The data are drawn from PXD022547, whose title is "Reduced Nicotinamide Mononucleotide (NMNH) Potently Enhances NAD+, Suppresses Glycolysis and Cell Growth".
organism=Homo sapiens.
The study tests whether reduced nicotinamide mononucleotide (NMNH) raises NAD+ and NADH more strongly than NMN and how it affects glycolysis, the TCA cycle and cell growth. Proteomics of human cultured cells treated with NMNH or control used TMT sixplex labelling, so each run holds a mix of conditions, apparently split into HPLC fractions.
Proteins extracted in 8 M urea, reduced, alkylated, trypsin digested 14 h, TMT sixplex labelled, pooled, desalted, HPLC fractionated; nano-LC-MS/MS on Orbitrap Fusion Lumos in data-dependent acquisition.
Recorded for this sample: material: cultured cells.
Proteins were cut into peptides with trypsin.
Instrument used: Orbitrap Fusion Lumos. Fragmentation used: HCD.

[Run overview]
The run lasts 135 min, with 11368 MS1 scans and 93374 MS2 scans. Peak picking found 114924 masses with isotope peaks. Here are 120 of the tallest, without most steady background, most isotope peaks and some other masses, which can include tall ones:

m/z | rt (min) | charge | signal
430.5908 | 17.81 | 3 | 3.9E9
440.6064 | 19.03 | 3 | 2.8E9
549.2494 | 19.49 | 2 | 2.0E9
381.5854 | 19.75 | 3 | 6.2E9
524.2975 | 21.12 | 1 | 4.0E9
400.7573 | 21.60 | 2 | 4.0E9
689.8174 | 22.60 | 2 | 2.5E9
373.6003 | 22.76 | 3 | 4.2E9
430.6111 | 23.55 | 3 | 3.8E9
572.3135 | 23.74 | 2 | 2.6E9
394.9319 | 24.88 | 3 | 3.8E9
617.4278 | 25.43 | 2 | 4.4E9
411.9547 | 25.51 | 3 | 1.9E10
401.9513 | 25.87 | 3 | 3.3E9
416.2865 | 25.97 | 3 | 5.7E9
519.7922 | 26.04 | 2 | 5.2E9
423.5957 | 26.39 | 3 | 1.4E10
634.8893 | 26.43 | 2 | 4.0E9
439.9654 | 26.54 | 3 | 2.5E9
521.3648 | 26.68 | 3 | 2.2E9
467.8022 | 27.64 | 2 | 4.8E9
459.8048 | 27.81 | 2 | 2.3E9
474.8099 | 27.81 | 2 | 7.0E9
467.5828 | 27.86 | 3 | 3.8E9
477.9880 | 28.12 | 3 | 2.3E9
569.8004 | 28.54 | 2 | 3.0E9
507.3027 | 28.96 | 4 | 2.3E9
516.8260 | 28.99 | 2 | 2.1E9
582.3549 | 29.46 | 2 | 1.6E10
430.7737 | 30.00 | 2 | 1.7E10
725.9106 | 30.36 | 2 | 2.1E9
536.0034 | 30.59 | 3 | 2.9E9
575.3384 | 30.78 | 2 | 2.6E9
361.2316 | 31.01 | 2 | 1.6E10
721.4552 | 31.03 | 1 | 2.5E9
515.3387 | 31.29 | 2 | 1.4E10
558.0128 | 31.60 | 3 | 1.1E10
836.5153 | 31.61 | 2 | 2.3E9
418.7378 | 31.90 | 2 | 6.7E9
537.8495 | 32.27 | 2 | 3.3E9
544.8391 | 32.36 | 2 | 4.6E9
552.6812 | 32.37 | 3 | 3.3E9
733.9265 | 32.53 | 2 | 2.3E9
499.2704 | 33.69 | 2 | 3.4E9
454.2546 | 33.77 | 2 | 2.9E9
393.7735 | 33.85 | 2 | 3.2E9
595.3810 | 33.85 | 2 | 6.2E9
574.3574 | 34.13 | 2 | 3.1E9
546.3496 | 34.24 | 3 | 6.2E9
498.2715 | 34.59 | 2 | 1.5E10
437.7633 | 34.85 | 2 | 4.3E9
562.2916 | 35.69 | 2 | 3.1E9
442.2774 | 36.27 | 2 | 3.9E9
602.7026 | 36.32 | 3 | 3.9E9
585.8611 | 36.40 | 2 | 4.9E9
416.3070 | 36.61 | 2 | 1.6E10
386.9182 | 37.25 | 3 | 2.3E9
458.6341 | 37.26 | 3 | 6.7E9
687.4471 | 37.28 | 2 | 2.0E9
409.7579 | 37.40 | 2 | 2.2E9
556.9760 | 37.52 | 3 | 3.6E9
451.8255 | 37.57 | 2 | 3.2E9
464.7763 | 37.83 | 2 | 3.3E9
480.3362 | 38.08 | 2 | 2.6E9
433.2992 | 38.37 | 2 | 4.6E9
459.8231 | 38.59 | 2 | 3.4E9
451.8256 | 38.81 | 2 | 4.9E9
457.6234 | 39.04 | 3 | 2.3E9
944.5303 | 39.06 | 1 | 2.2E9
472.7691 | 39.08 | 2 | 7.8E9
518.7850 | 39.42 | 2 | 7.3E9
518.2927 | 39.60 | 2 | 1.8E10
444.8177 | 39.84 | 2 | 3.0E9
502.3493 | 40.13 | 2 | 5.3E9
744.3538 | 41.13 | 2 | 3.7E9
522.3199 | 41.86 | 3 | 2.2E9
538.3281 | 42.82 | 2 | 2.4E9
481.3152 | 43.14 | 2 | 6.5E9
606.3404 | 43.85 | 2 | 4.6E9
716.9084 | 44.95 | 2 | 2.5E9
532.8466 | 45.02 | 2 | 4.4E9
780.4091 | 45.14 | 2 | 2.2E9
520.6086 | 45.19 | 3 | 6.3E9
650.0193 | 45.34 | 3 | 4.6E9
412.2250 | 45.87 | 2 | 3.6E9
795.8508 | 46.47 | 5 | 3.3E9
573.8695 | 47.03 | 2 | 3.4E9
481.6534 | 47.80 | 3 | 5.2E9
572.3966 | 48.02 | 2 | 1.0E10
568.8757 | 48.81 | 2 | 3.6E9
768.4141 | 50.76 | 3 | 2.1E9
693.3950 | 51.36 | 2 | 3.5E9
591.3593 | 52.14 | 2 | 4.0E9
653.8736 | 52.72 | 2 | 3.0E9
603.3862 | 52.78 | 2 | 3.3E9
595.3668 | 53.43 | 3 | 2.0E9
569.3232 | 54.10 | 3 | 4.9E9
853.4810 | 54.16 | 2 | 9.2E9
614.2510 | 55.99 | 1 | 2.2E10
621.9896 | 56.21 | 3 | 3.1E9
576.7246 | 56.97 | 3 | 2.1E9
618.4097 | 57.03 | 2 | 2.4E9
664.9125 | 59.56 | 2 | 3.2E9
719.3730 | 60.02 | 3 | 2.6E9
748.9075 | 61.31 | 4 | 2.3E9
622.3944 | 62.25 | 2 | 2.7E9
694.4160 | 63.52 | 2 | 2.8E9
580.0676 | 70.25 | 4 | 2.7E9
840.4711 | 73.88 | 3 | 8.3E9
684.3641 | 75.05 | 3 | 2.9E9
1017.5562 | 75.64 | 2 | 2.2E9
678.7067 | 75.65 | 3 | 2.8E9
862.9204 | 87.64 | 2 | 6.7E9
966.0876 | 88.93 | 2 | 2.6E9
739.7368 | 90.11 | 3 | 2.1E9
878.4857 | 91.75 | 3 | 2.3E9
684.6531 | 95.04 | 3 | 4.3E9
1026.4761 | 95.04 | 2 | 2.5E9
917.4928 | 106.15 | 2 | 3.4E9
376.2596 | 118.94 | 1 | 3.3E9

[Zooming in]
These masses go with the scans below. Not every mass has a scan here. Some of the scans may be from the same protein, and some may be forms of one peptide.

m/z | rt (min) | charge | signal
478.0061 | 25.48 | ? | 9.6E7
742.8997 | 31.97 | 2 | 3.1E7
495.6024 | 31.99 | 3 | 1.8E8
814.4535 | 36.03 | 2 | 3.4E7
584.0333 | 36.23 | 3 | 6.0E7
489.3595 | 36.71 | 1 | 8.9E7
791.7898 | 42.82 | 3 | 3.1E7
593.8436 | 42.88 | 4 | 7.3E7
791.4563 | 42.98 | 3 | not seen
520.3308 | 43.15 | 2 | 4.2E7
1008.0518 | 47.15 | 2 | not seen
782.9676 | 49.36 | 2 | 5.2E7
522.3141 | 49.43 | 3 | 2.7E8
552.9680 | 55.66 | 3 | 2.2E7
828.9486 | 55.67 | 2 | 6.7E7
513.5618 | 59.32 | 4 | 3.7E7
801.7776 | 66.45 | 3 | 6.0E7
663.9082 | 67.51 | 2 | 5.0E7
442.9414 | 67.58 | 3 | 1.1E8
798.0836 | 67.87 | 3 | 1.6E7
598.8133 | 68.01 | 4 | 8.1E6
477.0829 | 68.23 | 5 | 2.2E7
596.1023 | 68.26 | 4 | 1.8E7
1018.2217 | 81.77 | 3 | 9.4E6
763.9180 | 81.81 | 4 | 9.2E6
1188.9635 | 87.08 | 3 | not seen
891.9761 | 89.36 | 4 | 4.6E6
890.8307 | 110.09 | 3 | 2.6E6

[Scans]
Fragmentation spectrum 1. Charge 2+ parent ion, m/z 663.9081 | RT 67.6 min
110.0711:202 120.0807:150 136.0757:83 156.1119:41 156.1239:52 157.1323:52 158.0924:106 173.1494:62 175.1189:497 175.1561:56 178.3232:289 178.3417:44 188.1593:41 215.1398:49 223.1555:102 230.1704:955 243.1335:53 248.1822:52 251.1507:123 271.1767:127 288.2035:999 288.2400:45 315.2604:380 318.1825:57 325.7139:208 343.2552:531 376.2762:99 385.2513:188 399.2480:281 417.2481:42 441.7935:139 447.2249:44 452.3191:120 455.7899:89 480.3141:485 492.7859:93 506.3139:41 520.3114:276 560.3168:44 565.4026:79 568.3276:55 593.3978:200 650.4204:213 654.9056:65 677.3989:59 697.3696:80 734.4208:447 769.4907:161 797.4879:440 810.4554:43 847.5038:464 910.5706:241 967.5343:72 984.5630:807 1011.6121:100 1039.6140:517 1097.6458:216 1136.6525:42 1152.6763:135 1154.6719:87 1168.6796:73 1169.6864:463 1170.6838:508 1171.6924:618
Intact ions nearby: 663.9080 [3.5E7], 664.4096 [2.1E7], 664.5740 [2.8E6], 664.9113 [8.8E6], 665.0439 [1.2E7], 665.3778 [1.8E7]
Peak annotations: 110.0711 = imm. H; 120.0807 = imm. F; 158.0924 = y1-NH3; 175.1189 = y1; 215.1398 = internal IE-CO; 223.1555 = internal HL-CO; 230.1704 = cleaved tag; 243.1335 = internal IE; 251.1507 = internal HL; 271.1767 = y2-NH3; 288.2035 = y2; 315.2604 = a1; 318.1825 = internal LGF; 325.7139 = b4^2+; 343.2552 = b1; 399.2480 = b5^2+; 417.2481 = y3; 447.2249 = internal GFIE; 452.3191 = a2; 455.7899 = b6^2+; 480.3141 = b2; 492.7859 = y8^2+; 520.3114 = b7^2+; 565.4026 = a3; 593.3978 = b3; 650.4204 = b4; 654.9056 = p-H2O^2+; 677.3989 = y5; 734.4208 = y6; 769.4907 = a5; 797.4879 = b5; 847.5038 = y7; 910.5706 = b6; 967.5343 = y8-NH3; 984.5630 = y8; 1039.6140 = b7
Call: (tmt)-LHLGFIEIR [confident, 99%]
Source protein: Putative RNA-binding protein Luc7-like 2 (LUC7L2, Q9Y383)

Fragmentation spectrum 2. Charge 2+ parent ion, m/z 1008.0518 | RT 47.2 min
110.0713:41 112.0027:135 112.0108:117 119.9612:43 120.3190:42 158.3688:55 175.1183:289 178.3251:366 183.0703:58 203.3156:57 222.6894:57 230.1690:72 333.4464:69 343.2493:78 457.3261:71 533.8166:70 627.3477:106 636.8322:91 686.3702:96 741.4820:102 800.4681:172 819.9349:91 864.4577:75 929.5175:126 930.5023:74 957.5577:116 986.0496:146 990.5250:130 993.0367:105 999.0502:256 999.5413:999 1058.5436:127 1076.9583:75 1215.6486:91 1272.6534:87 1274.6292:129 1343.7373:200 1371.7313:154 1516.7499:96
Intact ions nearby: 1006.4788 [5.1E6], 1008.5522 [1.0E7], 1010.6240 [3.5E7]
Peak annotations: 175.1183 = y1; 230.1690 = cleaved tag; 343.2493 = b1; 627.3477 = y6-NH3; 636.8322 = b9^2+; 686.3702 = b10^2+; 741.4820 = b4; 800.4681 = y8; 819.9349 = b13-H2O^2+; 864.4577 = b14^2+; 929.5175 = y9; 957.5577 = b6; 999.0502 = p-H2O^2+; 999.5413 = p-NH3^2+; 1058.5436 = y10; 1215.6486 = b8; 1272.6534 = b9; 1274.6292 = y12; 1343.7373 = a10; 1371.7313 = b10; 1516.7499 = y14
Call: (tmt)-IRLESEEEGVPSTAIR [confident, 99%]
Source protein: Cyclin-dependent kinase 1 (CDK1, P06493)

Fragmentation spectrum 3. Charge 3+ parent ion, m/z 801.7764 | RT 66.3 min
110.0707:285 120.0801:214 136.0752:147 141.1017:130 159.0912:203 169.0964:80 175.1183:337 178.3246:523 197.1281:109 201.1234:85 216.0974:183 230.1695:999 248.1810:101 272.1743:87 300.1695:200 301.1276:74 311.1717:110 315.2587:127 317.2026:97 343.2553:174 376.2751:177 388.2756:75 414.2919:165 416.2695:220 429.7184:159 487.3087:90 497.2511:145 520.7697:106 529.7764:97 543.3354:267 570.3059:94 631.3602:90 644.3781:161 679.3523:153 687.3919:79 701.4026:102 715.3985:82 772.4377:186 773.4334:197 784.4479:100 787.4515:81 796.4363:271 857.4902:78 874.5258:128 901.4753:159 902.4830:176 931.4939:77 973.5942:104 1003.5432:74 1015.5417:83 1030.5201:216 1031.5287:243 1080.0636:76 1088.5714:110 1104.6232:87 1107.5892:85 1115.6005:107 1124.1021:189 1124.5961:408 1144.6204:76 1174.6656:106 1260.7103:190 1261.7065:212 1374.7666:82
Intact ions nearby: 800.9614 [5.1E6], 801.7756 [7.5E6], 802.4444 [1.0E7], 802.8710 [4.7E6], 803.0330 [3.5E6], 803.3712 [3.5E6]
Peak annotations: 175.1183 = y1; 230.1695 = cleaved tag; 315.2587 = a1; 343.2553 = b1; 414.2919 = b2; 487.3087 = y7^2+; 543.3354 = b3; 644.3781 = b4; 687.3919 = y11^2+; 772.4377 = b5; 857.4902 = y6-NH3; 874.5258 = y6; 901.4753 = b6; 902.4830 = b6 isotope; 973.5942 = y7; 1030.5201 = b7; 1031.5287 = b7 isotope; 1260.7103 = y10; 1261.7065 = y10 isotope
Call: (tmt)-LAETQEEISAEVAAK(tmt)AER [confident, 99%]
Source protein: Putative RNA-binding protein Luc7-like 2 (LUC7L2, Q9Y383)

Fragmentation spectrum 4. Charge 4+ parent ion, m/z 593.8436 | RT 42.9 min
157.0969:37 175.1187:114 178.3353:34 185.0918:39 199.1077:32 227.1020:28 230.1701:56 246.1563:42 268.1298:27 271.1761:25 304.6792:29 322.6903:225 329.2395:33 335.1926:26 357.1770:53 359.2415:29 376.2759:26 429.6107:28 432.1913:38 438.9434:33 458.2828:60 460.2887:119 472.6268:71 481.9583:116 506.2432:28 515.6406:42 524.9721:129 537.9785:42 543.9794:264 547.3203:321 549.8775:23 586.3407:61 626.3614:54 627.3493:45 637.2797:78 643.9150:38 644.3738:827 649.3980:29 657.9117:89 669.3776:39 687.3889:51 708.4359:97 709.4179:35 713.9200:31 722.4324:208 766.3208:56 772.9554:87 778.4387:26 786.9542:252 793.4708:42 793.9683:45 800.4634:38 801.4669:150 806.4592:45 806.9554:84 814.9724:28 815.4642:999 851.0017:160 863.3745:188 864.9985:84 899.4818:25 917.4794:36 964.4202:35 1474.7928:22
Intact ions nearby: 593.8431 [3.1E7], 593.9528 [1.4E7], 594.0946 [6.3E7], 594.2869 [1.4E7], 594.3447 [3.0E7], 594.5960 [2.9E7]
Relative to scan 2, the neutral mass is about 357.26 Da heavier. Shared peaks include scan 2's y1 and y8. Shifted by that mass, divided by the ion's charge: that scan's b9^2+ to 815.4642 (b10^2+ here), b10^2+ to 864.9985 (b11^2+ here).
Peak annotations: 157.0969 = internal GV; 175.1187 = y1; 185.0918 = internal PS; 230.1701 = cleaved tag; 271.1761 = y2-NH3; 322.6903 = y6^2+; 357.1770 = internal PSTA; 359.2415 = y3; 438.9434 = b7^3+; 460.2887 = y4; 481.9583 = b8^3+; 524.9721 = b9^3+; 543.9794 = b10^3+; 547.3203 = y5; 549.8775 = b5^2+; 626.3614 = y6-H2O; 627.3493 = y6-NH3; 644.3738 = y6; 649.3980 = b7-NH3^2+; 657.9117 = b7^2+; 713.9200 = b8-NH3^2+; 722.4324 = b8^2+; 778.4387 = b9-NH3^2+; 786.9542 = b9^2+; 800.4634 = y8; 806.4592 = b10-H2O^2+; 806.9554 = b10-NH3^2+; 815.4642 = b10^2+; 864.9985 = b11^2+
Call: (tmt)-K(tmt)IRLESEEEGVPSTAIR [confident, 99%]
Source protein: Cyclin-dependent kinase 1 (CDK1, P06493)

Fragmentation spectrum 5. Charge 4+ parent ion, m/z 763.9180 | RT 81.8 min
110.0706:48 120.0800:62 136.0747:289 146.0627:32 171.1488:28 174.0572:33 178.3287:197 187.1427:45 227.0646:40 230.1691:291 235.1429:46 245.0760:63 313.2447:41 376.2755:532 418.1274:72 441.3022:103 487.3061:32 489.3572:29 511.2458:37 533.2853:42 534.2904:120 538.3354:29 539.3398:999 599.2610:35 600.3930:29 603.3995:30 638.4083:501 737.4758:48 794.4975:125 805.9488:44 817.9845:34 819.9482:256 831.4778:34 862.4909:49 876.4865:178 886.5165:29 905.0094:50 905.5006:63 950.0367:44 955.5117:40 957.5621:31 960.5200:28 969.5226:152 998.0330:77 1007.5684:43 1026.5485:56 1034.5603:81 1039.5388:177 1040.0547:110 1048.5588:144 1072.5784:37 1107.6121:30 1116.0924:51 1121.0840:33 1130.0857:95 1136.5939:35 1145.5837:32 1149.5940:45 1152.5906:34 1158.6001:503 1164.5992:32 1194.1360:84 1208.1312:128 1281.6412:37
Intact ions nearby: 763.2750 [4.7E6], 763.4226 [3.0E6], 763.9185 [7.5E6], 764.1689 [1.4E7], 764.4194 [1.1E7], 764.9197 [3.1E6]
Peak annotations: 136.0747 = imm. Y; 146.0627 = a1; 174.0572 = b1; 227.0646 = internal ED-H2O; 230.1691 = cleaved tag; 245.0760 = internal ED; 376.2755 = y1; 418.1274 = b3; 487.3061 = internal EK(tmt); 511.2458 = b6-H2O^2+; 539.3398 = y2; 600.3930 = internal K(tmt)IE; 638.4083 = y3; 737.4758 = y4; 794.4975 = y5; 819.9482 = b9^2+; 876.4865 = b10^2+; 886.5165 = y12^2+; 905.0094 = b11^2+; 957.5621 = y6; 969.5226 = b12^2+; 998.0330 = b13^2+; 1007.5684 = y14^2+; 1039.5388 = b14-H2O^2+; 1040.0547 = b14-NH3^2+; 1048.5588 = b14^2+; 1121.0840 = b15-H2O^2+; 1130.0857 = b15^2+; 1149.5940 = b16-H2O^2+; 1152.5906 = b7; 1158.6001 = b16^2+; 1208.1312 = b17^2+; 1281.6412 = b8
Call: (ac)-MEDYTK(tmt)IEK(tmt)IGEGTYGVVYK(tmt) [confident, 99%]
Source protein: Cyclin-dependent kinase 1 (CDK1, P06493)

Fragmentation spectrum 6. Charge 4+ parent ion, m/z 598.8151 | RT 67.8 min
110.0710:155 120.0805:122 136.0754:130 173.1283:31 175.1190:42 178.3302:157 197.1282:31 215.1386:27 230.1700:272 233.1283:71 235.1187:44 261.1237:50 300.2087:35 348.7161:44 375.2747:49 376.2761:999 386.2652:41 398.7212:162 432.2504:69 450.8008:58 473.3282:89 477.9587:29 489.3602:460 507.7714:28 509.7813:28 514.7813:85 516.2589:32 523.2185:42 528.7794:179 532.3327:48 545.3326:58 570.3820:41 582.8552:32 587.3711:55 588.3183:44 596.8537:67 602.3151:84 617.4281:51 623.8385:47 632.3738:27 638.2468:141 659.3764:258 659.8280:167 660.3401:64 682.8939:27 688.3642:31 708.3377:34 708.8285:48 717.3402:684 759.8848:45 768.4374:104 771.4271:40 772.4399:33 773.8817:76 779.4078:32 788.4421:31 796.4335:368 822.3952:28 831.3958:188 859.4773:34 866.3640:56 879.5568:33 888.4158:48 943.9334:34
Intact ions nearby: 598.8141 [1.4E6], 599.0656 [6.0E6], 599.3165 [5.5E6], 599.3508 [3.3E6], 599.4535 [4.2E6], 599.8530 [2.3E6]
Peak annotations: 110.0710 = imm. H; 120.0805 = imm. F; 136.0754 = imm. Y; 230.1700 = cleaved tag; 233.1283 = internal PY-CO; 235.1187 = internal HP; 261.1237 = internal PY; 376.2761 = y1; 398.7212 = b5^2+; 432.2504 = b2; 489.3602 = y2; 523.2185 = internal PYFN(deam); 528.7794 = b7^2+; 545.3326 = b3; 602.3151 = b8^2+; 638.2468 = internal PYFN(deam)D; 659.3764 = b4; 659.8280 = b9^2+; 660.3401 = y9-NH3^2+; 708.3377 = b10-H2O^2+; 708.8285 = b10-NH3^2+; 717.3402 = b10^2+; 768.4374 = a5; 773.8817 = b11^2+; 779.4078 = b5-NH3; 796.4335 = b5; 822.3952 = b12-H2O^2+; 831.3958 = b12^2+; 888.4158 = b13^2+; 943.9334 = b14-NH3^2+
Call: (tmt)-MALNHPYFN(deam)DLDNQIK(tmt) [confident, 98%]
Source protein: Cyclin-dependent kinase 1 (CDK1, P06493)

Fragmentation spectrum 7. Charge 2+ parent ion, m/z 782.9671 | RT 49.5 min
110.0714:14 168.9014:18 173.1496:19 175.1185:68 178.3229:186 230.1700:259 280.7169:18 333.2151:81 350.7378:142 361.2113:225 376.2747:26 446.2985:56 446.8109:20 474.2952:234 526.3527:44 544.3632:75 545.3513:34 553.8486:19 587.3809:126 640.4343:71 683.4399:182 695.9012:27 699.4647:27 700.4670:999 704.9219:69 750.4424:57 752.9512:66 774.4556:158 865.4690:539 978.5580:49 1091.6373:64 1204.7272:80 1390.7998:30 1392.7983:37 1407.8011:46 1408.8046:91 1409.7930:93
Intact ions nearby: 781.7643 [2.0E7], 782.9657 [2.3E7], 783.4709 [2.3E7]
Peak annotations: 175.1185 = y1; 230.1700 = cleaved tag; 333.2151 = a1; 350.7378 = y4^2+; 361.2113 = b1; 446.2985 = a2; 474.2952 = b2; 526.3527 = internal PAK(tmt); 587.3809 = b3; 683.4399 = y4-NH3; 700.4670 = y4; 750.4424 = b4; 774.4556 = p-NH3^2+; 865.4690 = b5; 978.5580 = y6; 1091.6373 = y7; 1204.7272 = y8
Call: (tmt)-MLIYDPAK(tmt)R [confident, 99%]
Source protein: Cyclin-dependent kinase 1 (CDK1, P06493)

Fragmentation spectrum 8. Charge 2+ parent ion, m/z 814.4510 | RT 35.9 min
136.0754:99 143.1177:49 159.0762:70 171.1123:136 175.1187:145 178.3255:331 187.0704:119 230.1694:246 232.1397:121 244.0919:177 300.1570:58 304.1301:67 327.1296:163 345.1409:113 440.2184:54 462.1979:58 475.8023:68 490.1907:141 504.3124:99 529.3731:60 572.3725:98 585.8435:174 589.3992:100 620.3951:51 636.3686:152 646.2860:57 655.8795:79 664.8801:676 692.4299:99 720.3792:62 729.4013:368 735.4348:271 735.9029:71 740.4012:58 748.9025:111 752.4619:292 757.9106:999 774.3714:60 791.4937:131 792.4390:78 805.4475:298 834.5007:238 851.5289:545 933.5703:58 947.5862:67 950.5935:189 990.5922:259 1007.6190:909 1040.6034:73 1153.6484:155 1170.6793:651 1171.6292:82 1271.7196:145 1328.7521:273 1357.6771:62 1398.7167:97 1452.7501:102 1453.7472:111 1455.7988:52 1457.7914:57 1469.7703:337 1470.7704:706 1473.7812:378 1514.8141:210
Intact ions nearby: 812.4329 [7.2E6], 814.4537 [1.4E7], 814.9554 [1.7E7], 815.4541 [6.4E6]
Peak annotations: 136.0754 = imm. Y; 143.1177 = a2; 159.0762 = internal GT; 171.1123 = b2; 175.1187 = y1; 187.0704 = internal GE; 230.1694 = cleaved tag; 232.1397 = y2; 244.0919 = internal GEG; 300.1570 = b3; 345.1409 = internal GEGT; 440.2184 = b5-H2O; 475.8023 = y6^2+; 504.3124 = y7^2+; 572.3725 = y3-NH3; 585.8435 = y8^2+; 589.3992 = y3; 620.3951 = internal VYK(tmt); 636.3686 = y9^2+; 655.8795 = y10-H2O^2+; 664.8801 = y10^2+; 729.4013 = y11^2+; 735.4348 = y4-NH3; 748.9025 = y12-H2O^2+; 752.4619 = y4; 757.9106 = y12^2+; 805.4475 = p-H2O^2+; 834.5007 = y5-NH3; 851.5289 = y5; 933.5703 = y6-NH3; 950.5935 = y6; 990.5922 = y7-NH3; 1007.6190 = y7; 1153.6484 = y8-NH3; 1170.6793 = y8; 1271.7196 = y9; 1328.7521 = y10; 1457.7914 = y11; 1514.8141 = y12
Call: IGEGTYGVVYK(tmt)GR [confident, 99%]
Source protein: Cyclin-dependent kinase 1 (CDK1, P06493)

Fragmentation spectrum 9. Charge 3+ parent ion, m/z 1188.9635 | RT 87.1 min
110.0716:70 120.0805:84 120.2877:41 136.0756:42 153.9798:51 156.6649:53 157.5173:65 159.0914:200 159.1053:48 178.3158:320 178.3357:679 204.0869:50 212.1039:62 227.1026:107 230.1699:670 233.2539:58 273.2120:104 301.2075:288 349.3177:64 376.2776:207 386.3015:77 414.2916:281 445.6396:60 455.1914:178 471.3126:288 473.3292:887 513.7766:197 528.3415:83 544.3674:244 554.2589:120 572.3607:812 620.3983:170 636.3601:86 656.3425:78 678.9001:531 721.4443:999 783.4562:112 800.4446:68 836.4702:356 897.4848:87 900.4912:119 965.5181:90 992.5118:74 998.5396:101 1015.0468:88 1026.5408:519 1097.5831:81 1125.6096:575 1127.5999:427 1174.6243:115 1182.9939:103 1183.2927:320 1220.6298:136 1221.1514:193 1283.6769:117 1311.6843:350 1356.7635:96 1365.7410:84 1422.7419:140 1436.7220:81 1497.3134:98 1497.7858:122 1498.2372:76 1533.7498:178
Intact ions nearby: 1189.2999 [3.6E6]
Peak annotations: 120.0805 = imm. F; 136.0756 = imm. Y; 159.0914 = imm. W; 212.1039 = internal PN; 227.1026 = internal PE; 230.1699 = cleaved tag; 273.2120 = a1; 301.2075 = b1; 376.2776 = y1; 386.3015 = a2; 414.2916 = b2; 455.1914 = internal PNNE; 471.3126 = b3; 473.3292 = y2; 544.3674 = a4; 554.2589 = internal PNNEV; 572.3607 = b4; 620.3983 = y3; 678.9001 = y7^2+; 721.4443 = y4; 783.4562 = b6; 800.4446 = y9^2+; 836.4702 = y5; 900.4912 = y11^2+; 1026.5408 = b8; 1125.6096 = b9; 1127.5999 = y15^2+; 1183.2927 = p-NH3^3+; 1311.6843 = b10
Call: (tmt)-ALGTPNNEVWPEVESLQDYK(tmt)N(deam)TFPK(tmt) [confident, 99%]
Source protein: Cyclin-dependent kinase 1 (CDK1, P06493)

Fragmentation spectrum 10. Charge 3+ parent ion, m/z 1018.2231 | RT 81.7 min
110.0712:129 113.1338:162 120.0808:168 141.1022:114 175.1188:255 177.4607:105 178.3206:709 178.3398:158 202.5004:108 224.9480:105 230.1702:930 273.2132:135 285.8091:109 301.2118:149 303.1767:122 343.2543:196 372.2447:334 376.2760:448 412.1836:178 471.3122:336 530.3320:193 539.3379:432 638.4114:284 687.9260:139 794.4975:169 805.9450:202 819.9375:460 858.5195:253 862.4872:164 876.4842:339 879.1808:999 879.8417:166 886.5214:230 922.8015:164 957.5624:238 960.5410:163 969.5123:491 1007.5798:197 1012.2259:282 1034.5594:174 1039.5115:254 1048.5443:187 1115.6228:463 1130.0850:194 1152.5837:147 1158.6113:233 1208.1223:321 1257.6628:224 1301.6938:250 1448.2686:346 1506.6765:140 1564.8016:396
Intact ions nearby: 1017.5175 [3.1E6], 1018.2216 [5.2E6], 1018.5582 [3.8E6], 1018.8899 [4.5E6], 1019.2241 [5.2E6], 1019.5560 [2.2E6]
The same neutral mass as scan 5, in a different charge state and at about the same time. Shared peaks include scan 5's b17^2+, y1, y2, y3, y5, y6, y12^2+ and y14^2+.
Peak annotations: 230.1702 = cleaved tag; 376.2760 = y1; 539.3379 = y2; 638.4114 = y3; 794.4975 = y5; 819.9375 = b9^2+; 876.4842 = b10^2+; 879.1808 = y17^3+; 886.5214 = y12^2+; 957.5624 = y6; 960.5410 = y19^3+; 969.5123 = b12^2+; 1007.5798 = y14^2+; 1012.2259 = p-H2O^3+; 1039.5115 = b6; 1048.5443 = b14^2+; 1115.6228 = y8; 1130.0850 = b15^2+; 1152.5837 = b7; 1158.6113 = b16^2+; 1208.1223 = b17^2+; 1257.6628 = b18^2+; 1301.6938 = y10
Call: (ac)-MEDYTK(tmt)IEK(tmt)IGEGTYGVVYK(tmt) [confident, 99%]
Source protein: Cyclin-dependent kinase 1 (CDK1, P06493)

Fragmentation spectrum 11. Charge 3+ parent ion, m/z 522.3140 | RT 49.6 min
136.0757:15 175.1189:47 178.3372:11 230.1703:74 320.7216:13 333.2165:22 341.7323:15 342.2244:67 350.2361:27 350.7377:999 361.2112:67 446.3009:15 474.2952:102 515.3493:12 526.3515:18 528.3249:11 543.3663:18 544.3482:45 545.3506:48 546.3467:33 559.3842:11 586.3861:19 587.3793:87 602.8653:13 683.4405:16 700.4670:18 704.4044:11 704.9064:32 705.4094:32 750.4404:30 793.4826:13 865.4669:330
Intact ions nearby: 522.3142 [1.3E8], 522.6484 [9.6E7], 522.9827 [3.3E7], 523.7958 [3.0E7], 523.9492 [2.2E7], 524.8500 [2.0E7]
The same neutral mass as scan 7, in a different charge state and at about the same time. Recurring here: scan 7's b1, b2, b3, b4, b5, y1, y4 and y4^2+.
Peak annotations: 136.0757 = imm. Y; 175.1189 = y1; 230.1703 = cleaved tag; 333.2165 = a1; 342.2244 = y4-NH3^2+; 350.7377 = y4^2+; 361.2112 = b1; 446.3009 = a2; 474.2952 = b2; 515.3493 = y2-NH3; 526.3515 = internal PAK(tmt); 559.3842 = a3; 586.3861 = y3-NH3; 587.3793 = b3; 602.8653 = y8^2+; 683.4405 = y4-NH3; 700.4670 = y4; 750.4404 = b4; 865.4669 = b5
Call: (tmt)-MLIYDPAK(tmt)R [confident, 99%]
Source protein: Cyclin-dependent kinase 1 (CDK1, P06493)

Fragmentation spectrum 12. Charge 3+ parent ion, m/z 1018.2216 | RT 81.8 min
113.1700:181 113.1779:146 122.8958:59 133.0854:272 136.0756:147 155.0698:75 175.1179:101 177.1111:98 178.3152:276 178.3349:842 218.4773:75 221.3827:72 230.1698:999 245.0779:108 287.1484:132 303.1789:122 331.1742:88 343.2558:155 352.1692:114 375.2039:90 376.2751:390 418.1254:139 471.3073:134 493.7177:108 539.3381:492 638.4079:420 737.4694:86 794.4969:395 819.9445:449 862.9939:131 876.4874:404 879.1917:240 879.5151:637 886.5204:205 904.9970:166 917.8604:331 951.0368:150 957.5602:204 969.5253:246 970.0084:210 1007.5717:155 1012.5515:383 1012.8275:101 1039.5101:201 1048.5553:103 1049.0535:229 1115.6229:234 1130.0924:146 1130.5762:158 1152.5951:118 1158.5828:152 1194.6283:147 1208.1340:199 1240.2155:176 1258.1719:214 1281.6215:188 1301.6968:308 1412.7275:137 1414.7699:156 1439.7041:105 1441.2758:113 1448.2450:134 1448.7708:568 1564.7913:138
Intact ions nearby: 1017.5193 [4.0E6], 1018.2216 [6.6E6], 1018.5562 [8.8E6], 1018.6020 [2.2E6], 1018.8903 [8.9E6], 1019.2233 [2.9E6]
The same neutral mass as scan 5, at another charge and at about the same time. Shared peaks include that scan's y1, y2, y3, y4, y5, y6, y12^2+ and y14^2+.
Peak annotations: 136.0756 = imm. Y; 230.1698 = cleaved tag; 245.0779 = internal ED; 376.2751 = y1; 418.1254 = b3; 539.3381 = y2; 638.4079 = y3; 737.4694 = y4; 794.4969 = y5; 819.9445 = b9^2+; 876.4874 = b10^2+; 886.5204 = y12^2+; 904.9970 = b11^2+; 951.0368 = y13^2+; 957.5602 = y6; 969.5253 = b12^2+; 1007.5717 = y14^2+; 1012.5515 = p-NH3^3+; 1039.5101 = b6; 1048.5553 = b14^2+; 1049.0535 = b14^2+ isotope; 1115.6229 = y8; 1130.0924 = b15^2+; 1152.5951 = b7; 1158.5828 = b16^2+; 1208.1340 = b17^2+; 1281.6215 = b8; 1301.6968 = y10; 1414.7699 = y11
Call: (ac)-MEDYTK(tmt)IEK(tmt)IGEGTYGVVYK(tmt) [confident, 99%]
Source protein: Cyclin-dependent kinase 1 (CDK1, P06493)

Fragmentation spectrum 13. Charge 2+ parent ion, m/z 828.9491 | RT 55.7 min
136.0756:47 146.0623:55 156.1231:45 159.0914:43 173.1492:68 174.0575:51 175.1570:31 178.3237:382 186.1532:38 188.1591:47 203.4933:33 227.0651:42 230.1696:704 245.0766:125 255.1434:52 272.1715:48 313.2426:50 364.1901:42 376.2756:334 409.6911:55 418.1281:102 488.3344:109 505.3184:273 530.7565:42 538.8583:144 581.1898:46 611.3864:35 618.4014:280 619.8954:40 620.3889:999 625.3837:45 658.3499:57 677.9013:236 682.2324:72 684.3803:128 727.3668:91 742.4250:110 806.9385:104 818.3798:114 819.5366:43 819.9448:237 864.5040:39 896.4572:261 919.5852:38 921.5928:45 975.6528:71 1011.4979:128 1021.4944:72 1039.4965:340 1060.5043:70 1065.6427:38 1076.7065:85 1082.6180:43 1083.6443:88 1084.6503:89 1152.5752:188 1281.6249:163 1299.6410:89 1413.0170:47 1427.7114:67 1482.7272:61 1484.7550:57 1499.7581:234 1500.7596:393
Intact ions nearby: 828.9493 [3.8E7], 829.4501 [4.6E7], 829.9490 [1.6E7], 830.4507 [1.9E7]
Compared with scan 5, this peptide measures about 1395.76 Da lighter. Recurring here: that scan's b1, b3, b7, b8 and y1.
Peak annotations: 136.0756 = imm. Y; 146.0623 = a1; 174.0575 = b1; 227.0651 = internal ED-H2O; 230.1696 = cleaved tag; 245.0766 = internal ED; 376.2756 = y1; 418.1281 = b3; 488.3344 = y4^2+; 505.3184 = y2; 538.8583 = y5^2+; 581.1898 = b4; 611.3864 = y6-H2O^2+; 618.4014 = y3; 620.3889 = y6^2+; 677.9013 = y7^2+; 682.2324 = b5; 742.4250 = y8^2+; 819.9448 = p-H2O^2+; 975.6528 = y4; 1011.4979 = a6; 1021.4944 = b6-H2O; 1039.4965 = b6; 1076.7065 = y5; 1152.5752 = b7; 1281.6249 = b8
Call: (ac)-MEDYTK(tmt)IEK(tmt) [confident, 99%]
Source protein: Cyclin-dependent kinase 1 (CDK1, P06493)

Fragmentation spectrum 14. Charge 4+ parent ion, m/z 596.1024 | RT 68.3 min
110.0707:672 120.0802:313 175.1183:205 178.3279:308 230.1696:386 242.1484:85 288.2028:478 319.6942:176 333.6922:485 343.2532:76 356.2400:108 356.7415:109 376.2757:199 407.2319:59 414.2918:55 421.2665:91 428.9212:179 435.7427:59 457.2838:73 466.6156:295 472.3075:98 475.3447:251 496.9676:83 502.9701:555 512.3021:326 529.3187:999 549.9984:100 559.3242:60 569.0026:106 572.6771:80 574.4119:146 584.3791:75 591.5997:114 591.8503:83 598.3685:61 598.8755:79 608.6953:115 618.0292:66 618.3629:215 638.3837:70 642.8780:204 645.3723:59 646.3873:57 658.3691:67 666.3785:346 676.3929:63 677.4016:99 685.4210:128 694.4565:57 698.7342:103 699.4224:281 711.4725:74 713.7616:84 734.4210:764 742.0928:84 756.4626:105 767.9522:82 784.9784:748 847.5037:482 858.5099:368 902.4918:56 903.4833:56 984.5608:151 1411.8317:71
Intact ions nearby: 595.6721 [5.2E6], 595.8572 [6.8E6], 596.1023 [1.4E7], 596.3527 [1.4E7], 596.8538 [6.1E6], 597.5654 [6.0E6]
Compared with scan 1, this peptide measures about 1054.58 Da heavier. Shared peaks include scan 1's b1, y1, y2, y5, y6, y7 and y8.
Peak annotations: 110.0707 = imm. H; 120.0802 = imm. F; 175.1183 = y1; 230.1696 = cleaved tag; 288.2028 = y2; 333.6922 = b4^2+; 343.2532 = b1; 407.2319 = b5^2+; 414.2918 = b2; 428.9212 = b8^3+; 435.7427 = b6^2+; 466.6156 = b9^3+; 472.3075 = internal GGK(tmt); 512.3021 = b10^3+; 529.3187 = b3; 549.9984 = b11^3+; 569.0026 = b12^3+; 572.6771 = y13^3+; 591.5997 = p-H2O^4+; 591.8503 = p-NH3^4+; 618.0292 = b13^3+; 618.3629 = y14^3+; 638.3837 = a4; 642.8780 = b8^2+; 666.3785 = b4; 677.4016 = y5; 698.7342 = b15^3+; 699.4224 = b9^2+; 734.4210 = y6; 756.4626 = y11^2+; 767.9522 = b10^2+; 784.9784 = y12^2+; 847.5037 = y7; 858.5099 = y13^2+; 984.5608 = y8
Call: (tmt)-LADHFGGK(tmt)LHLGFIEIR [confident, 99%]
Source protein: Putative RNA-binding protein Luc7-like 2 (LUC7L2, Q9Y383)

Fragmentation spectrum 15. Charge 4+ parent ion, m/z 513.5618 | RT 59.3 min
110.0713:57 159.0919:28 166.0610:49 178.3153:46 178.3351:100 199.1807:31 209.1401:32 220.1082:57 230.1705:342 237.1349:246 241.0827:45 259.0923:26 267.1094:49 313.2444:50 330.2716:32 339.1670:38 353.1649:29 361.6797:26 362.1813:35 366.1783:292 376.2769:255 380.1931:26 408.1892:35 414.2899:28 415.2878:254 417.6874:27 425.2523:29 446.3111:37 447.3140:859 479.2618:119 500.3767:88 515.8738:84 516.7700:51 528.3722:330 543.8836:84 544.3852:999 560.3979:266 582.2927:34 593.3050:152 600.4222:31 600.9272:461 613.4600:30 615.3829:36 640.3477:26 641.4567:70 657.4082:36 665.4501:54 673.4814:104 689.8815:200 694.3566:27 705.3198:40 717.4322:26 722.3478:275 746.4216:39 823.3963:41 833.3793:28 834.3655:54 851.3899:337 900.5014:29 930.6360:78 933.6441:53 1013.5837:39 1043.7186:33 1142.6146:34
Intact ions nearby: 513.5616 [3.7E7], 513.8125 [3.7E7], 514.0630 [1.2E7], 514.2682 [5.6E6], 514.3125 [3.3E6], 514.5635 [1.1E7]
Peak annotations: 110.0713 = imm. H; 209.1401 = a2; 230.1705 = cleaved tag; 237.1349 = b2; 241.0827 = internal EE-H2O; 259.0923 = internal EE; 267.1094 = internal HE; 353.1649 = b6-NH3^2+; 361.6797 = b6^2+; 362.1813 = internal HEL-H2O; 366.1783 = b3; 376.2769 = y1; 380.1931 = internal HEL; 415.2878 = internal GK(tmt); 417.6874 = b7-NH3^2+; 447.3140 = y2; 479.2618 = b4; 515.8738 = y5^2+; 528.3722 = internal IGK(tmt); 544.3852 = y6^2+; 560.3979 = y3; 593.3050 = b5; 600.9272 = y7^2+; 641.4567 = internal IGK(tmt)L; 665.4501 = y8^2+; 673.4814 = y4; 689.8815 = b10^2+; 694.3566 = a6; 705.3198 = b6-NH3; 722.3478 = b6; 746.4216 = b11^2+; 823.3963 = a7; 833.3793 = b7-H2O; 834.3655 = b7-NH3; 851.3899 = b7
Call: VHELNEEIGK(tmt)LLAK(tmt) [confident, 99%]
Source protein: Putative RNA-binding protein Luc7-like 2 (LUC7L2, Q9Y383) (or a close relative)

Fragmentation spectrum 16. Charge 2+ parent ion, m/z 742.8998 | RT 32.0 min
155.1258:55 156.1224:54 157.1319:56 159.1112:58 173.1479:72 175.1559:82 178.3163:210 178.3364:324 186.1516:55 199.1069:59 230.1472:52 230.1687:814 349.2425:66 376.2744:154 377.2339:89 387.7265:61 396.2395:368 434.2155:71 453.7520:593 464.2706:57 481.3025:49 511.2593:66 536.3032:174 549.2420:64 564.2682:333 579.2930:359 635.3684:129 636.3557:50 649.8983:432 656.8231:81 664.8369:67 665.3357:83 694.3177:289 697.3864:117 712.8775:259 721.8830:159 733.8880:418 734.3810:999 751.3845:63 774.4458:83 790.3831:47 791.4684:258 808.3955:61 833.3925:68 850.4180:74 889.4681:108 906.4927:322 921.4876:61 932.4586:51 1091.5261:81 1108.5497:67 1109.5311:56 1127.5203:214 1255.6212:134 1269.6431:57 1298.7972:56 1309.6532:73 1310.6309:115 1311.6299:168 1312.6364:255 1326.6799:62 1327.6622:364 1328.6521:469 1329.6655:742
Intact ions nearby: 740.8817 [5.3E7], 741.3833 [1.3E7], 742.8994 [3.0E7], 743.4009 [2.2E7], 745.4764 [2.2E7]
Peak annotations: 230.1687 = cleaved tag; 349.2425 = a1; 376.2744 = y1; 377.2339 = b1; 387.7265 = y4-NH3^2+; 396.2395 = y4^2+; 453.7520 = y5^2+; 464.2706 = b2; 511.2593 = y6^2+; 536.3032 = y2; 579.2930 = b3; 635.3684 = y3; 694.3177 = b4; 733.8880 = p-H2O^2+; 734.3810 = p-NH3^2+; 774.4458 = y4-NH3; 791.4684 = y4; 833.3925 = b5-NH3; 850.4180 = b5; 889.4681 = y5-NH3; 906.4927 = y5; 932.4586 = b6-NH3; 1108.5497 = y7; 1109.5311 = b7
Call: (tmt)-FSDDRVC(cam)K(tmt) [confident, 99%]
Source protein: Putative RNA-binding protein Luc7-like 2 (LUC7L2, Q9Y383)

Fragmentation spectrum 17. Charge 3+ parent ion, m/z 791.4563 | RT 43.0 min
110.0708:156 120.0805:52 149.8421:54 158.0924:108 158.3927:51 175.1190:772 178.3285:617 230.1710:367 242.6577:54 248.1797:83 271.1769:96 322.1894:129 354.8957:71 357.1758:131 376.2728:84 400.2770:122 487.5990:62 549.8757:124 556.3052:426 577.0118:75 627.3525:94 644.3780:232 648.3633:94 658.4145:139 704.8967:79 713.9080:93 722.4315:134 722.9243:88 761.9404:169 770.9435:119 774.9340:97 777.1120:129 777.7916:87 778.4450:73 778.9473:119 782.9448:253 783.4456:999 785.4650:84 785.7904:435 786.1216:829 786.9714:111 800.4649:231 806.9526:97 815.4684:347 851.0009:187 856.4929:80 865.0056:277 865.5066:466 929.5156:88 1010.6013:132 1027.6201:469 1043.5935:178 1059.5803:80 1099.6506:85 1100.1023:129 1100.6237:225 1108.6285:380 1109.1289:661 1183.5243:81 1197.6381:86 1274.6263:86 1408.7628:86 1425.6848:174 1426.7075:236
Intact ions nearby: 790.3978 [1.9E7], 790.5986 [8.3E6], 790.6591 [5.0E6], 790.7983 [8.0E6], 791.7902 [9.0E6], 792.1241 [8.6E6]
The same neutral mass as scan 4, in a different charge state and at about the same time. Recurring here: that scan's b5^2+, b8^2+, b10^2+, b11^2+, y1, y6 and y8.
Peak annotations: 158.0924 = y1-NH3; 175.1190 = y1; 230.1710 = cleaved tag; 271.1769 = y2-NH3; 357.1758 = internal PSTA; 549.8757 = b5^2+; 627.3525 = y6-NH3; 644.3780 = y6; 713.9080 = b8-NH3^2+; 722.4315 = b8^2+; 778.4450 = b9-NH3^2+; 778.9473 = b9-NH3^2+ isotope; 783.4456 = y8-NH3; 785.4650 = p-H2O^3+; 785.7904 = p-NH3^3+; 786.1216 = p-NH3^3+ isotope; 800.4649 = y8; 806.9526 = b10-NH3^2+; 815.4684 = b10^2+; 856.4929 = b11-NH3^2+; 865.0056 = b11^2+; 865.5066 = b11^2+ isotope; 929.5156 = y9; 1274.6263 = y12
Call: (tmt)-K(tmt)IRLESEEEGVPSTAIR [fairly confident, 90%]
Source protein: Cyclin-dependent kinase 1 (CDK1, P06493)

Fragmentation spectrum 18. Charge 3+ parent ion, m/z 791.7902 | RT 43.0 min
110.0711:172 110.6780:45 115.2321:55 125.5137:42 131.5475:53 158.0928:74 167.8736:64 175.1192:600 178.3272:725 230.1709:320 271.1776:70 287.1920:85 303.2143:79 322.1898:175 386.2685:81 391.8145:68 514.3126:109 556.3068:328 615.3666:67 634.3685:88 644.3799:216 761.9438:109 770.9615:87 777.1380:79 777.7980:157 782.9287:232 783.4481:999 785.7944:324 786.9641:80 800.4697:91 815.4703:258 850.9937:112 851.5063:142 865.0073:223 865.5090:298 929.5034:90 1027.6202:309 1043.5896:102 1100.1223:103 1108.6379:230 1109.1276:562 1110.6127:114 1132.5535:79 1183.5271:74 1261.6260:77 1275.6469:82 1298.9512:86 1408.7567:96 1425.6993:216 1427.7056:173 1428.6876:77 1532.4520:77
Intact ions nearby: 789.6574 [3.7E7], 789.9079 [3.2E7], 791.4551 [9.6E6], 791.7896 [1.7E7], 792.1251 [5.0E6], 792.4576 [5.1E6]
Peak annotations: 158.0928 = y1-NH3; 175.1192 = y1; 230.1709 = cleaved tag; 271.1776 = y2-NH3; 644.3799 = y6; 783.4481 = y8-NH3; 785.7944 = p-NH3^3+; 786.9641 = b9^2+; 800.4697 = y8; 815.4703 = b10^2+; 865.0073 = b11^2+; 865.5090 = b11^2+ isotope; 929.5034 = y9
Call: (tmt)-K(tmt)IRLESEEEGVPSTAIR picked at isotope +1 [fairly confident, 85%]; or something else [doubtful, 15%]
Source protein: Cyclin-dependent kinase 1 (CDK1, P06493)

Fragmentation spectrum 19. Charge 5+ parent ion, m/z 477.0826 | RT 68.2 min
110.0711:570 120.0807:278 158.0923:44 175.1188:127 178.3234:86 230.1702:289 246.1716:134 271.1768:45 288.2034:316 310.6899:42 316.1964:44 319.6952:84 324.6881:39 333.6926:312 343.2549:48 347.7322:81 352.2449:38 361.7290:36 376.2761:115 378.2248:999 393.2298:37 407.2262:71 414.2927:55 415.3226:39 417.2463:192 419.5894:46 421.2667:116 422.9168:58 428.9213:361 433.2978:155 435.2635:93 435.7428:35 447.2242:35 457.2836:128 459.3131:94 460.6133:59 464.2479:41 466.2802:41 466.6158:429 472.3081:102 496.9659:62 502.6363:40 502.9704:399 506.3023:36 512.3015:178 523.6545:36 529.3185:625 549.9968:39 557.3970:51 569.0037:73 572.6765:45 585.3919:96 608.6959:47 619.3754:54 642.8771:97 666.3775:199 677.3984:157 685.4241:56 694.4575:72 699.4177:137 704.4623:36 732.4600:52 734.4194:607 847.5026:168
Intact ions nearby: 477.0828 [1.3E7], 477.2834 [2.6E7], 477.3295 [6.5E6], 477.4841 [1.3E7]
Same neutral mass as scan 14, at another charge and at about the same time. Shared peaks include that scan's b11^3+, b12^3+, y1, y2, y5, y6, y7 and y13^3+.
Peak annotations: 110.0711 = imm. H; 120.0807 = imm. F; 158.0923 = y1-NH3; 175.1188 = y1; 230.1702 = cleaved tag; 271.1768 = y2-NH3; 288.2034 = y2; 324.6881 = b4-H2O^2+; 333.6926 = b4^2+; 343.2549 = b1; 407.2262 = b5^2+; 414.2927 = b2; 417.2463 = y3; 428.9213 = b8^3+; 447.2242 = internal GFIE; 464.2479 = b7^2+; 466.6158 = b9^3+; 472.3081 = internal GGK(tmt); 512.3015 = b10^3+; 523.6545 = y12^3+; 529.3185 = b3; 549.9968 = b11^3+; 569.0037 = b12^3+; 572.6765 = y13^3+; 585.3919 = internal GGK(tmt)L; 619.3754 = internal FGGK(tmt); 642.8771 = b8^2+; 666.3775 = b4; 677.3984 = y5; 699.4177 = b9^2+; 734.4194 = y6; 847.5026 = y7
Call: (tmt)-LADHFGGK(tmt)LHLGFIEIR [confident, 99%]
Source protein: Putative RNA-binding protein Luc7-like 2 (LUC7L2, Q9Y383)

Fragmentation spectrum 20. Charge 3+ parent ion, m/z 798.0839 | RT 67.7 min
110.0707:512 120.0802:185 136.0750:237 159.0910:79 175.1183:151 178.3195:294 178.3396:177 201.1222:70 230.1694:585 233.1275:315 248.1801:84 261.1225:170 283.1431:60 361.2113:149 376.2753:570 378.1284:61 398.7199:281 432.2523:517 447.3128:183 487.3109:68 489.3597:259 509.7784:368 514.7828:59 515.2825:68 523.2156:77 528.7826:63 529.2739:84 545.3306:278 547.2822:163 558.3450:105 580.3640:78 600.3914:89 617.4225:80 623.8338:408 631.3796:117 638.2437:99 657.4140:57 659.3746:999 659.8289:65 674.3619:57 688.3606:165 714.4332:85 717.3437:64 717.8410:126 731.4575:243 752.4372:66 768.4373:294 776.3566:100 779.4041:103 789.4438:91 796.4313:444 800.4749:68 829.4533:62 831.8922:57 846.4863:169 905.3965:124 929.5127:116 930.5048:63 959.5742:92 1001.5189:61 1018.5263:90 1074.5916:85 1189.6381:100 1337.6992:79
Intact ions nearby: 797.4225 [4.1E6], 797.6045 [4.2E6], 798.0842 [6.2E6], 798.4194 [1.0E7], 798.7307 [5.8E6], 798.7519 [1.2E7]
Same neutral mass as scan 6, at another charge and at about the same time. Recurring here: scan 6's b4, b5, b5^2+, b7^2+, b9^2+, b10^2+, y1 and y2.
Peak annotations: 110.0707 = imm. H; 120.0802 = imm. F; 136.0750 = imm. Y; 230.1694 = cleaved tag; 233.1275 = internal PY-CO; 261.1225 = internal PY; 361.2113 = b1; 376.2753 = y1; 378.1284 = internal FN(deam)D; 398.7199 = b5^2+; 432.2523 = b2; 489.3597 = y2; 523.2156 = internal PYFN(deam); 528.7826 = b7^2+; 545.3306 = b3; 600.3914 = y3-NH3; 617.4225 = y3; 631.3796 = a4; 638.2437 = internal PYFN(deam)D; 659.3746 = b4; 659.8289 = b9^2+; 714.4332 = y4-NH3; 717.3437 = b10^2+; 731.4575 = y4; 768.4373 = a5; 779.4041 = b5-NH3; 796.4313 = b5; 829.4533 = y5-NH3; 846.4863 = y5; 959.5742 = y6; 1074.5916 = y7; 1189.6381 = y8
Call: (tmt)-MALNHPYFN(deam)DLDNQIK(tmt) [confident, 98%]
Source protein: Cyclin-dependent kinase 1 (CDK1, P06493)

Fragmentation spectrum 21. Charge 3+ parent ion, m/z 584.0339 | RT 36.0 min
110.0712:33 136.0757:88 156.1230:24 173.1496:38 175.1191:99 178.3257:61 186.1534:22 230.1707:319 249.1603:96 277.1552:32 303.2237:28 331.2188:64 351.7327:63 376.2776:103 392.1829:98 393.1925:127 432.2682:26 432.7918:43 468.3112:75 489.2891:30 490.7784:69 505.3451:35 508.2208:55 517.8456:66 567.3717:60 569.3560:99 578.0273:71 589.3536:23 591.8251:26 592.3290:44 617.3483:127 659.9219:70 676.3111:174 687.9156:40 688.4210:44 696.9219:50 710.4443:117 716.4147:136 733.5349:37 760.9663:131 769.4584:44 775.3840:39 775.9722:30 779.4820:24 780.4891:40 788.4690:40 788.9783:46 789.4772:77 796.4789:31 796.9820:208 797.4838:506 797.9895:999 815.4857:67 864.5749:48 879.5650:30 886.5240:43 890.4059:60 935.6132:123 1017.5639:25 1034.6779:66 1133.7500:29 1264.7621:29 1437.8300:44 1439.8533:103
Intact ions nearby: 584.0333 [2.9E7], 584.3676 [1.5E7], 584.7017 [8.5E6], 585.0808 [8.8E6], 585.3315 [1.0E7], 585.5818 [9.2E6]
Peak annotations: 230.1707 = cleaved tag; 303.2237 = a1; 331.2188 = b1; 376.2776 = y1; 432.2682 = b2; 432.7918 = y3^2+; 468.3112 = y4^2+; 489.2891 = b3; 517.8456 = y5^2+; 578.0273 = p-H2O^3+; 589.3536 = a4; 617.3483 = b4; 659.9219 = y8^2+; 687.9156 = b9^2+; 688.4210 = a5; 710.4443 = y9^2+; 716.4147 = b5; 733.5349 = y2; 815.4857 = b6; 864.5749 = y3; 886.5240 = b7; 935.6132 = y4; 1017.5639 = b8; 1034.6779 = y5; 1133.7500 = y6
Call: (tmt)-TTGQVVAMK(tmt)K(tmt) [confident, 99%]
Source protein: Cyclin-dependent kinase 1 (CDK1, P06493)

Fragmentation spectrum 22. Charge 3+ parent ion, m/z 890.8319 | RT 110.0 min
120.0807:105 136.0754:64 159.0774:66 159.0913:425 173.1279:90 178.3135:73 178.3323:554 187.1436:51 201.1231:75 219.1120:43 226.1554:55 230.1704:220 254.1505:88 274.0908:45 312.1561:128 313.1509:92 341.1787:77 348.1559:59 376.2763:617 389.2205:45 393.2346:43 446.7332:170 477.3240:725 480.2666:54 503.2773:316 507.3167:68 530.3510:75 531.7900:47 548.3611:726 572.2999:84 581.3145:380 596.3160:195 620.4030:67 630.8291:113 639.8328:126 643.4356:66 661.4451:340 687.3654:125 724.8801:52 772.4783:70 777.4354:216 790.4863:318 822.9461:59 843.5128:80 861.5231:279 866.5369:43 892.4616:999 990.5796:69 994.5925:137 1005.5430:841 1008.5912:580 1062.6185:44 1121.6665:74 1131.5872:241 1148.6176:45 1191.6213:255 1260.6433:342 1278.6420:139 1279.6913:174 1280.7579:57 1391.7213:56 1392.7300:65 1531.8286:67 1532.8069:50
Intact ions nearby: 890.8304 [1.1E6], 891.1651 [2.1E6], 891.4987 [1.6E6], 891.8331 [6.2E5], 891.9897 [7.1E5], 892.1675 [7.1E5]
Peak annotations: 120.0807 = imm. F; 136.0754 = imm. Y; 159.0774 = internal GT; 159.0913 = imm. W; 173.1279 = internal SI-CO; 201.1231 = internal SI; 219.1120 = internal FA; 230.1704 = cleaved tag; 312.1561 = internal PVD; 348.1559 = internal FAE; 376.2763 = y1; 393.2346 = b1; 477.3240 = y2; 480.2666 = b2; 530.3510 = y3-H2O; 548.3611 = y3; 581.3145 = b3; 643.4356 = y4-H2O; 661.4451 = y4; 772.4783 = y5-H2O; 777.4354 = b5; 790.4863 = y5; 843.5128 = y6-H2O; 861.5231 = y6; 892.4616 = b6; 990.5796 = y7-H2O; 1005.5430 = b7; 1008.5912 = y7; 1121.6665 = y8; 1191.6213 = b8; 1260.6433 = b9-H2O; 1278.6420 = b9
Call: (tmt)-YSTPVDIWSIGTIFAELATK(tmt) [confident, 99%]
Source protein: Cyclin-dependent kinase 1 (CDK1, P06493)

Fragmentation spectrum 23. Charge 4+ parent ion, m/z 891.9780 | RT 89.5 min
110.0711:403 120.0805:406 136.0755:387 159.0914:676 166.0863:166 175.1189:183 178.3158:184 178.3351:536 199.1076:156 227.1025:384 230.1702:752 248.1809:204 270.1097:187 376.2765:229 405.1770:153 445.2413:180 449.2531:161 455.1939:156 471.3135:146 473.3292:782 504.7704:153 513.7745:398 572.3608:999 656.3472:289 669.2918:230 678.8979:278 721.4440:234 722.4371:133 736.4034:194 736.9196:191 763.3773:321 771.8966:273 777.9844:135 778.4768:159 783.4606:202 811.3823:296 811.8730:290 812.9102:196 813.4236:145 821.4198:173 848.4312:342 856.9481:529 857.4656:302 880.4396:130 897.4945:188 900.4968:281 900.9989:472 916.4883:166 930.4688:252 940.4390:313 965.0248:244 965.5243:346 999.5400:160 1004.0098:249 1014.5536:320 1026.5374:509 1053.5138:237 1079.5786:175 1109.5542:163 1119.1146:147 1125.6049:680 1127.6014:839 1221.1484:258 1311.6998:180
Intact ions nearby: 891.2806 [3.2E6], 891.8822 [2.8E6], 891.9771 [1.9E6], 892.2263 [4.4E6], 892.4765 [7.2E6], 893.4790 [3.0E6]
Same neutral mass as scan 9, in a different charge state, but 2 min later. The peaks in common include scan 9's b9, b10, y1, y2, y4, y7^2+, y11^2+ and y15^2+.
Peak annotations: 120.0805 = imm. F; 136.0755 = imm. Y; 159.0914 = imm. W; 199.1076 = internal TP; 227.1025 = internal PE; 230.1702 = cleaved tag; 376.2765 = y1; 471.3135 = b3; 473.3292 = y2; 572.3608 = b4; 678.8979 = y7^2+; 721.4440 = y4; 736.4034 = y8^2+; 783.4606 = b6; 897.4945 = b7; 900.4968 = y11^2+; 900.9989 = y11^2+ isotope; 965.0248 = y12^2+; 965.5243 = y12^2+ isotope; 1014.5536 = y13^2+; 1026.5374 = b8; 1125.6049 = b9; 1127.6014 = y15^2+; 1311.6998 = b10
Call: (tmt)-ALGTPNNEVWPEVESLQDYK(tmt)N(deam)TFPK(tmt) [fairly confident, 95%]
Source protein: Cyclin-dependent kinase 1 (CDK1, P06493)

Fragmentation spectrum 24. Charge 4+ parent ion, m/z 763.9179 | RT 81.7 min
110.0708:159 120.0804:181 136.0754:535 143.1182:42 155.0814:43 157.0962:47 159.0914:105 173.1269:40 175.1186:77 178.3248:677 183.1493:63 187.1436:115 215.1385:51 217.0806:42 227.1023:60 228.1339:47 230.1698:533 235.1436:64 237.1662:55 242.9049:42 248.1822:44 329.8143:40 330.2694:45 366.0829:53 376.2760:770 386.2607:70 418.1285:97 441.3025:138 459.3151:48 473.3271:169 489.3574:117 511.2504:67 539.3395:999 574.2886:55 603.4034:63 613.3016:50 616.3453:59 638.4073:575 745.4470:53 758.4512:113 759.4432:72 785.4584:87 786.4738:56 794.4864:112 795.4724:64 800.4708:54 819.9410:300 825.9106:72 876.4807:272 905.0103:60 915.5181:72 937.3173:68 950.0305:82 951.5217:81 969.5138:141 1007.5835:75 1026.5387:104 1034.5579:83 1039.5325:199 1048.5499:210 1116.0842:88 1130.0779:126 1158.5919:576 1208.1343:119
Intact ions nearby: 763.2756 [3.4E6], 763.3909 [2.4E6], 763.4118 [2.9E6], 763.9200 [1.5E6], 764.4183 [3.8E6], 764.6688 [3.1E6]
The same precursor as scan 5 and at about the same time. The peaks in common include scan 5's b15^2+, b16^2+, b17^2+, y1, y2, y3, y5 and y14^2+.
Peak annotations: 136.0754 = imm. Y; 157.0962 = internal GV; 230.1698 = cleaved tag; 376.2760 = y1; 418.1285 = b3; 441.3025 = internal TK(tmt)-H2O; 459.3151 = internal TK(tmt); 511.2504 = b6-H2O^2+; 539.3395 = y2; 638.4073 = y3; 794.4864 = y5; 819.9410 = b9^2+; 876.4807 = b10^2+; 905.0103 = b11^2+; 969.5138 = b12^2+; 1007.5835 = y14^2+; 1039.5325 = b14-H2O^2+; 1048.5499 = b14^2+; 1130.0779 = b15^2+; 1158.5919 = b16^2+; 1208.1343 = b17^2+
Call: (ac)-MEDYTK(tmt)IEK(tmt)IGEGTYGVVYK(tmt) [confident, 99%]
Source protein: Cyclin-dependent kinase 1 (CDK1, P06493)

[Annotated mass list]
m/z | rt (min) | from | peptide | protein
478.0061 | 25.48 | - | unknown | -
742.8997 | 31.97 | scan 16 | (tmt)-FSDDRVC(cam)K(tmt) | LUC7L2
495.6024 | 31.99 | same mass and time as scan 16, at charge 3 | (tmt)-FSDDRVC(cam)K(tmt) | LUC7L2
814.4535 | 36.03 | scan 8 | IGEGTYGVVYK(tmt)GR | CDK1
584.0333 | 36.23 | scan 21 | (tmt)-TTGQVVAMK(tmt)K(tmt) | CDK1
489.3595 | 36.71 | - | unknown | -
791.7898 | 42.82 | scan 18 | (tmt)-K(tmt)IRLESEEEGVPSTAIR picked at isotope +1 | CDK1
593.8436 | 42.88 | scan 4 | (tmt)-K(tmt)IRLESEEEGVPSTAIR | CDK1
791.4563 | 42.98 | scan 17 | (tmt)-K(tmt)IRLESEEEGVPSTAIR | CDK1
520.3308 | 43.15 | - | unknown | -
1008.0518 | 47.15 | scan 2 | (tmt)-IRLESEEEGVPSTAIR | CDK1
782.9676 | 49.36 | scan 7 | (tmt)-MLIYDPAK(tmt)R | CDK1
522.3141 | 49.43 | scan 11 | (tmt)-MLIYDPAK(tmt)R | CDK1
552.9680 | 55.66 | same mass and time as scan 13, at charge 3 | (ac)-MEDYTK(tmt)IEK(tmt) | CDK1
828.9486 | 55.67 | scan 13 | (ac)-MEDYTK(tmt)IEK(tmt) | CDK1
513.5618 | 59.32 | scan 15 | VHELNEEIGK(tmt)LLAK(tmt) | LUC7L2 (or a close relative)
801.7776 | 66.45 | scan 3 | (tmt)-LAETQEEISAEVAAK(tmt)AER | LUC7L2
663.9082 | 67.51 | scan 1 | (tmt)-LHLGFIEIR | LUC7L2
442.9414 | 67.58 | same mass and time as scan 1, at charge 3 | (tmt)-LHLGFIEIR | LUC7L2
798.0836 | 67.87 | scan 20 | (tmt)-MALNHPYFN(deam)DLDNQIK(tmt) | CDK1
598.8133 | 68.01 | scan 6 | (tmt)-MALNHPYFN(deam)DLDNQIK(tmt) | CDK1
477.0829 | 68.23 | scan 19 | (tmt)-LADHFGGK(tmt)LHLGFIEIR | LUC7L2
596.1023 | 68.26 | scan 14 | (tmt)-LADHFGGK(tmt)LHLGFIEIR | LUC7L2
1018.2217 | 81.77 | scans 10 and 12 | (ac)-MEDYTK(tmt)IEK(tmt)IGEGTYGVVYK(tmt) | CDK1
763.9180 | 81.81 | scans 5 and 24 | (ac)-MEDYTK(tmt)IEK(tmt)IGEGTYGVVYK(tmt) | CDK1
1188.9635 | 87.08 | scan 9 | (tmt)-ALGTPNNEVWPEVESLQDYK(tmt)N(deam)TFPK(tmt) | CDK1
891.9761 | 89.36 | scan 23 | (tmt)-ALGTPNNEVWPEVESLQDYK(tmt)N(deam)TFPK(tmt) | CDK1
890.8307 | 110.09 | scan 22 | (tmt)-YSTPVDIWSIGTIFAELATK(tmt) | CDK1

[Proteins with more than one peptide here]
- Scans 1, 3, 14, 15, 16 and 19: 5 peptides of Putative RNA-binding protein Luc7-like 2 (LUC7L2, Q9Y383). These scans cover residues 30-37, 108-139 and 206-222 of its 392 residues. 1 of the peptides could also come from a close relative.
- Scans 2, 4, 5, 6, 7, 8, 9, 10, 11, 12, 13, 17, 18, 20, 21, 22, 23 and 24: 10 peptides of Cyclin-dependent kinase 1 (CDK1, P06493). These scans cover residues 1-22, 25-50, 181-200, 219-243, 267-275 and 280-295 of its 297 residues.